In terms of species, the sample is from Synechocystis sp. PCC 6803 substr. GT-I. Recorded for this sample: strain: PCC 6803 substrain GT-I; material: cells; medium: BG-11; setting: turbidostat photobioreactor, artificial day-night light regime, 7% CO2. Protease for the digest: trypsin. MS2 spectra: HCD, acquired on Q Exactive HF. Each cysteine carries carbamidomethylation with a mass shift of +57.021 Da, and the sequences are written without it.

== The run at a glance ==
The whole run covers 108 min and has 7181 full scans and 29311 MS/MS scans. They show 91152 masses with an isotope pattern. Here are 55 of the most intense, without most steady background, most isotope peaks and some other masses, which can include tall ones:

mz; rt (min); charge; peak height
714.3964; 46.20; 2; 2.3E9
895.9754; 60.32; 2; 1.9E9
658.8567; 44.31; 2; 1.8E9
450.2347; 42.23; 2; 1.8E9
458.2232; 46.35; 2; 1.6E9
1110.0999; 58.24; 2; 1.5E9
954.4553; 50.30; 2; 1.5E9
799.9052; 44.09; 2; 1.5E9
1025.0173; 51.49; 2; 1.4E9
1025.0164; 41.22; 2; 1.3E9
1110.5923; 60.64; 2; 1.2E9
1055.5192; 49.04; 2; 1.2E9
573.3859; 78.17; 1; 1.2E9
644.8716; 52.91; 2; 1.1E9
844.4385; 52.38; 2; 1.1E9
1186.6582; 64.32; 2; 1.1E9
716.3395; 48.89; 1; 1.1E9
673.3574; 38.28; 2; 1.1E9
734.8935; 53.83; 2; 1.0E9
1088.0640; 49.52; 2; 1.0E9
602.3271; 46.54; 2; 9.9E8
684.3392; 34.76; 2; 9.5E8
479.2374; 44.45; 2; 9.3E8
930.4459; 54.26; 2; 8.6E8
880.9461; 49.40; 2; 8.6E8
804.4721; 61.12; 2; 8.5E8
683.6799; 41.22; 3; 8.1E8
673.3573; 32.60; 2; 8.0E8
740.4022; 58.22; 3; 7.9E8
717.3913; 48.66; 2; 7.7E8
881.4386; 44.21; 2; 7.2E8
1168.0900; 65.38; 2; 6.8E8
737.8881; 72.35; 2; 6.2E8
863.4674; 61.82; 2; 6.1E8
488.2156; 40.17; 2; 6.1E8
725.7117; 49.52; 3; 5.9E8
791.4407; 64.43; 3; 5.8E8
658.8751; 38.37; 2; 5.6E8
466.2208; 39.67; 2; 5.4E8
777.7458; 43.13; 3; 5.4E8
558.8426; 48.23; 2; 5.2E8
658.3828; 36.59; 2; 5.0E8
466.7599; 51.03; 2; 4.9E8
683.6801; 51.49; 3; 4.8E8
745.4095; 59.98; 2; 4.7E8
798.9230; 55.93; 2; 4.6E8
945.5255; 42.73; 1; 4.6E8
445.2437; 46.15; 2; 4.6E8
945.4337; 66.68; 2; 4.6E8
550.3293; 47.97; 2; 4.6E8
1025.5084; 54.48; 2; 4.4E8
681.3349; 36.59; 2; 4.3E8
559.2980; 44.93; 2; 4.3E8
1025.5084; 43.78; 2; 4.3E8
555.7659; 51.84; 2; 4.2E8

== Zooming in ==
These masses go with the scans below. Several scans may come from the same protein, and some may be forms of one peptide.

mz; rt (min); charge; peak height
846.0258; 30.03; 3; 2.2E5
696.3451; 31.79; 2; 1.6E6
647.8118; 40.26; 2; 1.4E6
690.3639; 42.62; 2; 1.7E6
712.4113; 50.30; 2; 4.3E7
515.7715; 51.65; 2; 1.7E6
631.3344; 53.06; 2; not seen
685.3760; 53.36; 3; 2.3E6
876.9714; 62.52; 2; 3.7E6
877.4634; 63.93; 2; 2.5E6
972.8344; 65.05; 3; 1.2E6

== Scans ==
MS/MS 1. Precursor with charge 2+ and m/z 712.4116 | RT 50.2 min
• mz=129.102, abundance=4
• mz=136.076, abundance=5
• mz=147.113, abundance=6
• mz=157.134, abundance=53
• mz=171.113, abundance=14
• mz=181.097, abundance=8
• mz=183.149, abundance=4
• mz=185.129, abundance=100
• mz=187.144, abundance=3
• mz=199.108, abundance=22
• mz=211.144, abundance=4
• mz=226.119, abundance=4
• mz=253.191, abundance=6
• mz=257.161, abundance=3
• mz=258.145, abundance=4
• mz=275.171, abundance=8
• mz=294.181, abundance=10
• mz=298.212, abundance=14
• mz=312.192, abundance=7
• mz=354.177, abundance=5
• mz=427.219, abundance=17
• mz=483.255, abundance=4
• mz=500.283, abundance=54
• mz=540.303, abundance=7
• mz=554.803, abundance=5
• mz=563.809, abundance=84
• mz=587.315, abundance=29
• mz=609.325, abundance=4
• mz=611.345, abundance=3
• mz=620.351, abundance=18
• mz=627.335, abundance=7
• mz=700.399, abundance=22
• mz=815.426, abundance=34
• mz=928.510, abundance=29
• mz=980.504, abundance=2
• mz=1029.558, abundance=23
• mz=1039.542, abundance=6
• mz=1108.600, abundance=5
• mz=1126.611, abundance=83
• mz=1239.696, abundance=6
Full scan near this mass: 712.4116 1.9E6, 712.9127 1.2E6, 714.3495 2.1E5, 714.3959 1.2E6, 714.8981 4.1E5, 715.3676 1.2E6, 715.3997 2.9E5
Peptide: AILPTLDLSPQQK - 99%
From: Sll0872 protein (sll0872, P73565)
Annotated peaks: 129.102 -> y1-H2O, 147.113 -> y1, 157.134 -> a2, 171.113 -> PT-CO internal, 181.097 -> PT-H2O internal, 183.149 -> LP-CO internal, 185.129 -> b2, 199.108 -> PT internal, 211.144 -> LP internal, 226.119 -> PQ internal, 257.161 -> y2-H2O, 258.145 -> y2-NH3, 275.171 -> y2, 294.181 -> LPT-H2O internal, 298.212 -> b3, 312.192 -> LPT internal, 354.177 -> PQQ internal, 427.219 -> PTLD internal, 483.255 -> y4-NH3, 500.283 -> y4, 540.303 -> PTLDL internal, 554.803 -> y10-H2O++, 563.809 -> y10++, 587.315 -> y5, 611.345 -> y11-H2O++, 620.351 -> y11++, 627.335 -> PTLDLS internal, 700.399 -> y6, 815.426 -> y7, 928.510 -> y8, 1029.558 -> y9, 1108.600 -> y10-H2O, 1126.611 -> y10, 1239.696 -> y11

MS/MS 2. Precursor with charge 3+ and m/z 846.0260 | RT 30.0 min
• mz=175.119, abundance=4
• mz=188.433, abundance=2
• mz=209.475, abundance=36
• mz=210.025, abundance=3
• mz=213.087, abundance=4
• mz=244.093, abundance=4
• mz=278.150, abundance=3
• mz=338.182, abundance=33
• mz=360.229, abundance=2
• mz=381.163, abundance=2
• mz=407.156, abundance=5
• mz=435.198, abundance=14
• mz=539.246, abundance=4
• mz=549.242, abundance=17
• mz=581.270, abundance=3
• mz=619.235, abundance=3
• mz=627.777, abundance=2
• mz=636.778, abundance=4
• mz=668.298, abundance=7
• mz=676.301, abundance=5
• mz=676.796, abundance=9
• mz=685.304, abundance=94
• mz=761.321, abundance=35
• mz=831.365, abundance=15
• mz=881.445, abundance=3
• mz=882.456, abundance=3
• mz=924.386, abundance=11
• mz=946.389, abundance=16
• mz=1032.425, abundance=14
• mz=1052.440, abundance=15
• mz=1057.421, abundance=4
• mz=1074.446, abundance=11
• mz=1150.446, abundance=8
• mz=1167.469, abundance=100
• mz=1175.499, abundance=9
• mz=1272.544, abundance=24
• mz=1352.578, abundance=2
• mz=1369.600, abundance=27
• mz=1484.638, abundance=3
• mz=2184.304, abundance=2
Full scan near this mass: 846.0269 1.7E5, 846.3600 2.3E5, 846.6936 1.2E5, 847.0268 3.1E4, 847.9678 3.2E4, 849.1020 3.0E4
Peptide: RYDNPDYQDPPTQDYSQDYR - 99%
From: Sll0497 protein (sll0497, Q55492)
Annotated peaks: 175.119 -> y1, 213.087 -> PD internal, 244.093 -> QD internal, 338.182 -> y2, 381.163 -> b6++, 407.156 -> DYQ internal, 435.198 -> b3, 539.246 -> PPTQD internal, 549.242 -> b4, 581.270 -> y4, 619.235 -> PDYQD internal, 627.777 -> y10-H2O++, 636.778 -> y10++, 668.298 -> y5, 676.301 -> y11-H2O++, 676.796 -> y11-NH3++, 685.304 -> y11++, 761.321 -> b6, 831.365 -> y6, 924.386 -> b7, 946.389 -> y7, 1052.440 -> b8, 1057.421 -> y8-NH3, 1074.446 -> y8, 1150.446 -> b9-NH3, 1167.469 -> b9, 1175.499 -> y9, 1272.544 -> y10, 1352.578 -> y11-NH3, 1369.600 -> y11, 1484.638 -> y12

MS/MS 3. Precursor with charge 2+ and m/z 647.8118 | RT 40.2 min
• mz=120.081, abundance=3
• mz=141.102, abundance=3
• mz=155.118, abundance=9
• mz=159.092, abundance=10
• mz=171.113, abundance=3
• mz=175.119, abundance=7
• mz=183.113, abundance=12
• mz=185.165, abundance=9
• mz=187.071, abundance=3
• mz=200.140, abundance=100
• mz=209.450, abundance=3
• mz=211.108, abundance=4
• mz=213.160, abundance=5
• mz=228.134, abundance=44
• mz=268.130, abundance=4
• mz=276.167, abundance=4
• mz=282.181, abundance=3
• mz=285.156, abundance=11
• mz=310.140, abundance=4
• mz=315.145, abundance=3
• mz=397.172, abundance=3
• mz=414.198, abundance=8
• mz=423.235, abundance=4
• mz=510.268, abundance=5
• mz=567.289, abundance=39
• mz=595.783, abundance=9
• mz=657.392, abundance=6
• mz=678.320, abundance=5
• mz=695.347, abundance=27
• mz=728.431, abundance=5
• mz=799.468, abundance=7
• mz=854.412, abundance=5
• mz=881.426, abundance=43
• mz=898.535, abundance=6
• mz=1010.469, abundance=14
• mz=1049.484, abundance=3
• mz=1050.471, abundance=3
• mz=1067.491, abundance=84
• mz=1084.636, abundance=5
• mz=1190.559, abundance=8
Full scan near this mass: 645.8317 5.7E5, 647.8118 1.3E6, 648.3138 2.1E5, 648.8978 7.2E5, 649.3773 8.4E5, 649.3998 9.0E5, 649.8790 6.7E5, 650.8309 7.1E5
Peptide: NLGEWQGSFTR - 99%
From: Sll0497 protein (sll0497, Q55492)
Annotated peaks: 120.081 -> F immonium, 159.092 -> W immonium, 171.113 -> LG internal, 175.119 -> y1, 187.071 -> GE internal, 200.140 -> a2, 211.108 -> b2-NH3, 228.134 -> b2, 268.130 -> b3-NH3, 276.167 -> y2, 285.156 -> b3, 315.145 -> WQ internal, 397.172 -> b4-NH3, 414.198 -> b4, 423.235 -> y3, 510.268 -> y4, 567.289 -> y5, 678.320 -> y6-NH3, 695.347 -> y6, 881.426 -> y7, 1010.469 -> y8, 1049.484 -> y9-H2O, 1050.471 -> y9-NH3, 1067.491 -> y9

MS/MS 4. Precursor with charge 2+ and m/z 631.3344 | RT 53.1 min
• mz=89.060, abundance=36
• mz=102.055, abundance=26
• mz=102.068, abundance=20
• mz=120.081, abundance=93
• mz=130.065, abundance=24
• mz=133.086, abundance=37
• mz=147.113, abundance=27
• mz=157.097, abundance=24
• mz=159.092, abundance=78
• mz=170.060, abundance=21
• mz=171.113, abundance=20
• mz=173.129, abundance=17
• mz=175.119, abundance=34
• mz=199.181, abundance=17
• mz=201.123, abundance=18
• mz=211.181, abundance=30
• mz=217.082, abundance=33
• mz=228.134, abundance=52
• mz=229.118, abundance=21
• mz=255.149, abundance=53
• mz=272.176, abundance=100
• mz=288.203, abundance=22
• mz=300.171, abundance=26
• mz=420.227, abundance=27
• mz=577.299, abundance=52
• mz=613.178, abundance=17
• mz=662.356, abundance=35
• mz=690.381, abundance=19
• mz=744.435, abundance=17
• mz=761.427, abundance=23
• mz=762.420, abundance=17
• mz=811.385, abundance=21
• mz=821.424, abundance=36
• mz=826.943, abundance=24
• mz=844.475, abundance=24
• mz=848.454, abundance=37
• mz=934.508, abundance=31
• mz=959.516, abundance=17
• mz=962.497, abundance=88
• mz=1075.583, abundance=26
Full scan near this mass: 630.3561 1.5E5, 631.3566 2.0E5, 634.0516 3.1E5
Peptide: WLNSVLECLK - 99%
From: Phytochrome-like protein cph2 (cph2, Q55434)
Annotated peaks: 102.055 -> E immonium, 147.113 -> y1, 159.092 -> W immonium, 272.176 -> a2, 300.171 -> b2, 420.227 -> y3, 662.356 -> y5, 761.427 -> y6, 848.454 -> y7, 962.497 -> y8, 1075.583 -> y9

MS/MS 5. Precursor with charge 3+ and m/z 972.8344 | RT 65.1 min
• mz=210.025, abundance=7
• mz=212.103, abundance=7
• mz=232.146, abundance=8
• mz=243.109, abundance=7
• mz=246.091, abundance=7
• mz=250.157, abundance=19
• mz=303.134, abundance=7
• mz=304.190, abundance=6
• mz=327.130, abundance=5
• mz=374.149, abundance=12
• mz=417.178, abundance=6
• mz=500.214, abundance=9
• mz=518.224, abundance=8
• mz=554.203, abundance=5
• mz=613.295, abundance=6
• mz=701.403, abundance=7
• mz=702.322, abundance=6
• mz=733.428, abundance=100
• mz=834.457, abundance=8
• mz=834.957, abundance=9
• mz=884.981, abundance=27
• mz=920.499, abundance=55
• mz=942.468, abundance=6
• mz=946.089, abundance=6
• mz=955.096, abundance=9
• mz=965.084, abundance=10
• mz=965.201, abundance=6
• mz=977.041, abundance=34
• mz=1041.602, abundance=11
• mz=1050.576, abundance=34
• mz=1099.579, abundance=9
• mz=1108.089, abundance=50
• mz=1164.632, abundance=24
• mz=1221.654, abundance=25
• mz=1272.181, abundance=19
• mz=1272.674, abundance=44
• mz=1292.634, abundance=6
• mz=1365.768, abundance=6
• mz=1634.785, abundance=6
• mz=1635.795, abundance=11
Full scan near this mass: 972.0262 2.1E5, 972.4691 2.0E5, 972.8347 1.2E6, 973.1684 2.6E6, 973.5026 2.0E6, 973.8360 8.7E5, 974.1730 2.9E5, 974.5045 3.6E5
Peptide: MNQTNLDFLATSDPALAAIIDRELQR - 90%
From: Serine hydroxymethyltransferase (glyA, P77962)
Annotated peaks: 243.109 -> NQ internal, 246.091 -> b2, 374.149 -> b3, 701.403 -> y5, 702.322 -> b6, 733.428 -> y13++, 834.457 -> y15++, 834.957 -> y15++ 13C, 884.981 -> y16++, 920.499 -> y17++, 977.041 -> y18++, 1050.576 -> y19++, 1099.579 -> y20-NH3++, 1108.089 -> y20++, 1164.632 -> y21++, 1221.654 -> y22++, 1272.181 -> y23++, 1272.674 -> y23++ 13C

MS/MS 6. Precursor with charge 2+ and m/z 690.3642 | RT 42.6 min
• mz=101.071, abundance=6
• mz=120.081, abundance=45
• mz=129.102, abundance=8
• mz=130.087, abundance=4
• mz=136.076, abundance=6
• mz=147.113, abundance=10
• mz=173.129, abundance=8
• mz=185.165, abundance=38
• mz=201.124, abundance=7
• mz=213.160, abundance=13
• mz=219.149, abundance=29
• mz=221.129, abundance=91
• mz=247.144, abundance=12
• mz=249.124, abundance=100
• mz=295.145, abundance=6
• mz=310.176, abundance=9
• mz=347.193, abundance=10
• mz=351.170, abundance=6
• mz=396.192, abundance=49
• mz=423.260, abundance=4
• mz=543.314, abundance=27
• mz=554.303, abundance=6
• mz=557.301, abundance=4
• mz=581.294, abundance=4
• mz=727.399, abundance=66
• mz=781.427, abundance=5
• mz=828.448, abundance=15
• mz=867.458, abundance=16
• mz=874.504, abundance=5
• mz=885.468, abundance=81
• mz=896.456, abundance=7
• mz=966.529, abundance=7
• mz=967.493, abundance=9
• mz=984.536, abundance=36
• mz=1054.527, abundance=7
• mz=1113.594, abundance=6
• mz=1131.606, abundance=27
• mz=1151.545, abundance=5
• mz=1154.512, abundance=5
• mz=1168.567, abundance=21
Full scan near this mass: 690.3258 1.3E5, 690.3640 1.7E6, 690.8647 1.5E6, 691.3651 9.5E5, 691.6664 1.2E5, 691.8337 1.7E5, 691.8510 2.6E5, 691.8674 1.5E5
Peptide: TFFVGTPSPVAEK - 99%
From: Methionine aminopeptidase A (slr0918, P53579)
Annotated peaks: 120.081 -> F immonium, 129.102 -> y1-H2O, 130.087 -> y1-NH3, 147.113 -> y1, 219.149 -> FV-CO internal, 221.129 -> a2, 247.144 -> FV internal, 249.124 -> b2, 295.145 -> FF internal, 347.193 -> y3, 396.192 -> b3, 543.314 -> y5, 557.301 -> y11-H2O++, 581.294 -> PSPVAE internal, 727.399 -> y7, 828.448 -> y8, 867.458 -> y9-H2O, 885.468 -> y9, 966.529 -> y10-H2O, 984.536 -> y10, 1113.594 -> y11-H2O, 1131.606 -> y11
Apparently also in the isolation window: LVNSADNLMIYK, charge 2, m/z 690.86; its peaks: 213.160 -> b2, 310.176 -> y2, 423.260 -> y3, 554.303 -> y4, 781.427 -> y6, 896.456 -> y7, 967.493 -> y8, 1054.527 -> y9, 1168.567 -> y10

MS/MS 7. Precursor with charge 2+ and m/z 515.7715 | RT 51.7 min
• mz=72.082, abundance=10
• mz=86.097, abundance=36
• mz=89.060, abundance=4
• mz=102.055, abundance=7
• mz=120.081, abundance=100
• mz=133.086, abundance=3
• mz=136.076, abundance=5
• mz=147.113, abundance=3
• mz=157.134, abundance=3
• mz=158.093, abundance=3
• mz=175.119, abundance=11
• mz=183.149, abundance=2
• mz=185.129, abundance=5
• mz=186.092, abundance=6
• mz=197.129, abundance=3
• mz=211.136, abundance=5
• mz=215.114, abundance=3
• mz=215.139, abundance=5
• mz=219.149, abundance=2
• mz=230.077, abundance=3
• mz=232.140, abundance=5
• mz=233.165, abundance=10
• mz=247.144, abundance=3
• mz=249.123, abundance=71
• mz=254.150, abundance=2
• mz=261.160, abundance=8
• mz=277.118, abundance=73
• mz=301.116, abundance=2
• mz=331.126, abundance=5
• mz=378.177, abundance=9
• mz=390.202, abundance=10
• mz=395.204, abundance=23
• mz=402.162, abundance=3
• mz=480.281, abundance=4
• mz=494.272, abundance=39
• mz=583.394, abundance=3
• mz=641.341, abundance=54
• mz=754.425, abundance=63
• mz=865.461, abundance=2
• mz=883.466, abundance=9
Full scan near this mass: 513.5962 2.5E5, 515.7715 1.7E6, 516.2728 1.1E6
Peptide: FELFVYGR - 99%
From: Lysine--tRNA ligase (lysS, P73443)
Annotated peaks: 72.082 -> V immonium, 86.097 -> L/I immonium, 102.055 -> E immonium, 120.081 -> F immonium, 136.076 -> Y immonium, 158.093 -> y1-NH3, 175.119 -> y1, 215.114 -> y2-NH3, 219.149 -> FV-CO internal, 232.140 -> y2, 233.165 -> LF-CO internal, 247.144 -> FV internal, 249.123 -> a2, 261.160 -> LF internal, 277.118 -> b2, 378.177 -> y3-NH3, 390.202 -> b3, 395.204 -> y3, 494.272 -> y4, 641.341 -> y5, 754.425 -> y6, 865.461 -> y7-H2O, 883.466 -> y7

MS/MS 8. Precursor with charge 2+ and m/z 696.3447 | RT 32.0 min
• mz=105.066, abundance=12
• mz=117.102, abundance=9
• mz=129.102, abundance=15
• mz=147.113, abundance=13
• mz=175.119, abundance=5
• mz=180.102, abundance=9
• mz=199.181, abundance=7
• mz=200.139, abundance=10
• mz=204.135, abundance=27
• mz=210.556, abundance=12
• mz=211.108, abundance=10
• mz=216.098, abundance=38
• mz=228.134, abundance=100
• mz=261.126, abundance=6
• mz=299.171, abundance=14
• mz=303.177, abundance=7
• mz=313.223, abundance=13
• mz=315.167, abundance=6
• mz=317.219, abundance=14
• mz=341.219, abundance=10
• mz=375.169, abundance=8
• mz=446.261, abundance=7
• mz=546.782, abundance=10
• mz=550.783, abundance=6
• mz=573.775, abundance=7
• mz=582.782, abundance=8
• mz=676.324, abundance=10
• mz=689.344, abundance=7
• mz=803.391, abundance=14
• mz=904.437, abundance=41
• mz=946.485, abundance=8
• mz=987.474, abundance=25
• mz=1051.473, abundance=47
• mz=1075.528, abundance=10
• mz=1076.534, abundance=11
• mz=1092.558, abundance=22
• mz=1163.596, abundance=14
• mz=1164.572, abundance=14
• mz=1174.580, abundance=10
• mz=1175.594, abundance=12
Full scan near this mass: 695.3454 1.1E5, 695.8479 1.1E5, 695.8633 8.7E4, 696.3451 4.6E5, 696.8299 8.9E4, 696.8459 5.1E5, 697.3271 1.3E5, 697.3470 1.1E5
Peptide: GGLIM[Oxidation]TNNEELGK - 99%
From: Serine hydroxymethyltransferase (glyA, P77962)
Annotated peaks: 129.102 -> y1-H2O, 147.113 -> y1, 200.139 -> a3, 204.135 -> y2, 216.098 -> TN internal, 228.134 -> b3, 261.126 -> IM[Oxidation] internal, 313.223 -> a4, 317.219 -> y3, 341.219 -> b4, 446.261 -> y4, 550.783 -> y10-CH4SO++, 573.775 -> y10-H2O++, 582.782 -> y10++, 689.344 -> y6, 803.391 -> y7, 904.437 -> y8, 987.474 -> y9-CH4SO, 1051.473 -> y9

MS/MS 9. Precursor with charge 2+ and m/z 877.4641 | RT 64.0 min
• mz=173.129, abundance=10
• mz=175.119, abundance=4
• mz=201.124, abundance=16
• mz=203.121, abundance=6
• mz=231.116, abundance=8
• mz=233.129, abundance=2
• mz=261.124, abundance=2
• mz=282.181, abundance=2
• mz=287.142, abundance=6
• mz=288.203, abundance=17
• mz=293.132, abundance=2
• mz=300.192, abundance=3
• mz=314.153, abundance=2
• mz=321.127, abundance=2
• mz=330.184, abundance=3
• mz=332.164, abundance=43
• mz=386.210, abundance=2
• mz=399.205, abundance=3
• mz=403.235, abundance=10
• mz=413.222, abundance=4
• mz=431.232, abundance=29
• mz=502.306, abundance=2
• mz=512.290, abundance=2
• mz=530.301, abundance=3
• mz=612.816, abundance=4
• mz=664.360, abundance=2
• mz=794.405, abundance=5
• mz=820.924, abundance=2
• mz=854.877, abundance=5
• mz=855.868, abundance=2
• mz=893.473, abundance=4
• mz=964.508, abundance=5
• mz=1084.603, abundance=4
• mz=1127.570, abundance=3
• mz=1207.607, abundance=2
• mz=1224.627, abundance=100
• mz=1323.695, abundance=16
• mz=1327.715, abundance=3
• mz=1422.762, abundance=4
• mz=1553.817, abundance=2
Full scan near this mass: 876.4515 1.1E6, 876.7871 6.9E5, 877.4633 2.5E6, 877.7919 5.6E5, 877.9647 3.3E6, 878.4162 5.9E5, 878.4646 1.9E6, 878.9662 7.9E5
Peptide: SIMVVPYAVYLN[Deamidated]DIR - 95%
From: Sll1306 protein (sll1306, P73597)
Annotated peaks: 173.129 -> a2, 175.119 -> y1, 201.124 -> b2, 203.121 -> MV-CO internal, 231.116 -> MV internal, 233.129 -> PY-CO internal, 261.124 -> PY internal, 288.203 -> y2, 314.153 -> b3-H2O, 330.184 -> MVV internal, 332.164 -> b3, 403.235 -> y3, 413.222 -> b4-H2O, 431.232 -> b4, 502.306 -> a5, 512.290 -> b5-H2O, 530.301 -> b5, 612.816 -> y10++, 794.405 -> y6, 893.473 -> y7, 964.508 -> y8, 1127.570 -> y9, 1207.607 -> y10-NH3, 1224.627 -> y10, 1323.695 -> y11, 1422.762 -> y12, 1553.817 -> y13

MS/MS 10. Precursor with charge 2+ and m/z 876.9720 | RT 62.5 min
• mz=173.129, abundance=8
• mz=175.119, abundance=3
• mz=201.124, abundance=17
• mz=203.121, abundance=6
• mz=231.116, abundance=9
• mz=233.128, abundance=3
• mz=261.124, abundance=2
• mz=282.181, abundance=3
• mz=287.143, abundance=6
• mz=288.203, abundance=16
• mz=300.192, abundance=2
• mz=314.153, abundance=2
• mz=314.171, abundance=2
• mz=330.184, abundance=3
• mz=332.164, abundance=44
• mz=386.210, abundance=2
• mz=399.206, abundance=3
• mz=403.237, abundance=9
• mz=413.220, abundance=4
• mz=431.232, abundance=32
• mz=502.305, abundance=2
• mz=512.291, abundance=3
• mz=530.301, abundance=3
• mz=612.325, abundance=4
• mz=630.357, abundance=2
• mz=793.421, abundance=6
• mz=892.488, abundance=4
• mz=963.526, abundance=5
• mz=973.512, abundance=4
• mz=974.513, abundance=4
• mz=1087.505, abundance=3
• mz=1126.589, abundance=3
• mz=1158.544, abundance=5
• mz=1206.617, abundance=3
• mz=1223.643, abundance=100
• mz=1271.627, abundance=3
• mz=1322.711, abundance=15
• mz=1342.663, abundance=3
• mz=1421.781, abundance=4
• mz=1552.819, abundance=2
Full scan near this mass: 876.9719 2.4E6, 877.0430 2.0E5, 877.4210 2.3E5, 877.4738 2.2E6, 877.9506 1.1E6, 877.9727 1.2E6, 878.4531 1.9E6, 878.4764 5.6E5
Relative to scan 9, this peptide measures about 0.98 Da lighter. Shared peaks include that scan's b2, b3, b4, b5, y1 and y2. Moved by the same mass: scan 9's y6 to 793.421, y7 to 892.488, y8 to 963.526, y9 to 1126.589, y10 to 1223.643.
Peptide: SIMVVPYAVYLNDIR - 99%
From: Sll1306 protein (sll1306, P73597)
Annotated peaks: 173.129 -> a2, 175.119 -> y1, 201.124 -> b2, 203.121 -> MV-CO internal, 231.116 -> MV internal, 233.128 -> PY-CO internal, 261.124 -> PY internal, 288.203 -> y2, 314.153 -> b3-H2O, 330.184 -> MVV internal, 332.164 -> b3, 403.237 -> a4, 413.220 -> b4-H2O, 431.232 -> b4, 502.305 -> a5, 512.291 -> b5-H2O, 530.301 -> b5, 612.325 -> y10++, 630.357 -> y5, 793.421 -> y6, 892.488 -> y7, 963.526 -> y8, 1126.589 -> y9, 1206.617 -> y10-NH3, 1223.643 -> y10, 1322.711 -> y11, 1421.781 -> y12, 1552.819 -> y13
Apparently also in the isolation window: AVLEALAEQYLDYTR, charge 2, m/z 877.95; its peaks: 1087.505 -> y8, 1158.544 -> y9, 1271.627 -> y10, 1342.663 -> y11

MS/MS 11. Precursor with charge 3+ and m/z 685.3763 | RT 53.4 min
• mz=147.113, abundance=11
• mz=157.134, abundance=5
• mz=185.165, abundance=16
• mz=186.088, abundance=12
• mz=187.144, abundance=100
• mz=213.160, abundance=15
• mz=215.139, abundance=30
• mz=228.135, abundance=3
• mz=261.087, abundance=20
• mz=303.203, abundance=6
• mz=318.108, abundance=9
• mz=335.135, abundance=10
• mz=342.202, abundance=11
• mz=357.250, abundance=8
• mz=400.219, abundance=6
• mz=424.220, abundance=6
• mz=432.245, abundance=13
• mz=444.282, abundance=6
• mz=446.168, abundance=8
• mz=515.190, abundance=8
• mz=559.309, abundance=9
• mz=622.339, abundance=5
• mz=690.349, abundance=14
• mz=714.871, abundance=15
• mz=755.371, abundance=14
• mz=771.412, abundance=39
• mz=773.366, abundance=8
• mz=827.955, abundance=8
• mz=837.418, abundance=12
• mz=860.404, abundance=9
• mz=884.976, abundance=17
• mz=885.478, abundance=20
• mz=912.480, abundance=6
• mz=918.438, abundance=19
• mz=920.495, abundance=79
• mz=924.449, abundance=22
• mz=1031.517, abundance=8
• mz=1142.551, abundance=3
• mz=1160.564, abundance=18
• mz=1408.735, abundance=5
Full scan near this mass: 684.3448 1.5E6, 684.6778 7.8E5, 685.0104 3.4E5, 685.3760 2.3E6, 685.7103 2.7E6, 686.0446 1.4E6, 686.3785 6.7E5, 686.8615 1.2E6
Peptide: TIANIIADRLLSPEDEGVK - 99%
From: Serine hydroxymethyltransferase (glyA, P77962)
Annotated peaks: 147.113 -> y1, 186.088 -> AN internal, 187.144 -> a2, 215.139 -> b2, 228.135 -> NI internal, 303.203 -> y3, 400.219 -> b4, 432.245 -> y4, 714.871 -> y13++, 771.412 -> y14++, 773.366 -> y7, 827.955 -> y15++, 860.404 -> y8, 884.976 -> y16++, 885.478 -> y16++ 13C, 920.495 -> y17++

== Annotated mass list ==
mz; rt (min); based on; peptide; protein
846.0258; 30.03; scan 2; RYDNPDYQDPPTQDYSQDYR; Sll0497 protein (Q55492)
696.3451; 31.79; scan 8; GGLIM[Oxidation]TNNEELGK; glyA
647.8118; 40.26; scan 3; NLGEWQGSFTR; Sll0497 protein (Q55492)
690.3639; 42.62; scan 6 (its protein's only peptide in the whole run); TFFVGTPSPVAEK; slr0918 (rests on one peptide)
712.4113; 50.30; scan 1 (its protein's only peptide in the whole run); AILPTLDLSPQQK; Sll0872 protein (P73565) (rests on one peptide)
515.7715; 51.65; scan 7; FELFVYGR; lysS
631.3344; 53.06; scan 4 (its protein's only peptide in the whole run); WLNSVLECLK; cph2 (rests on one peptide)
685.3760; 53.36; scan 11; TIANIIADRLLSPEDEGVK; glyA
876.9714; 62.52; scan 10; SIMVVPYAVYLNDIR; Sll1306 protein (P73597)
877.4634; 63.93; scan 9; SIMVVPYAVYLN[Deamidated]DIR; Sll1306 protein (P73597)
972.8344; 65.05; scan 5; MNQTNLDFLATSDPALAAIIDRELQR; glyA

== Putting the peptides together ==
- Scans 2 and 3: 2 peptides of Sll0497 protein (sll0497, Q55492). These scans cover residues 12-22 and 54-73 of its 275 residues.
- Scans 5, 8 and 11: 3 peptides of Serine hydroxymethyltransferase (glyA, P77962). These scans cover residues 1-26, 238-250 and 381-399 of its 427 residues.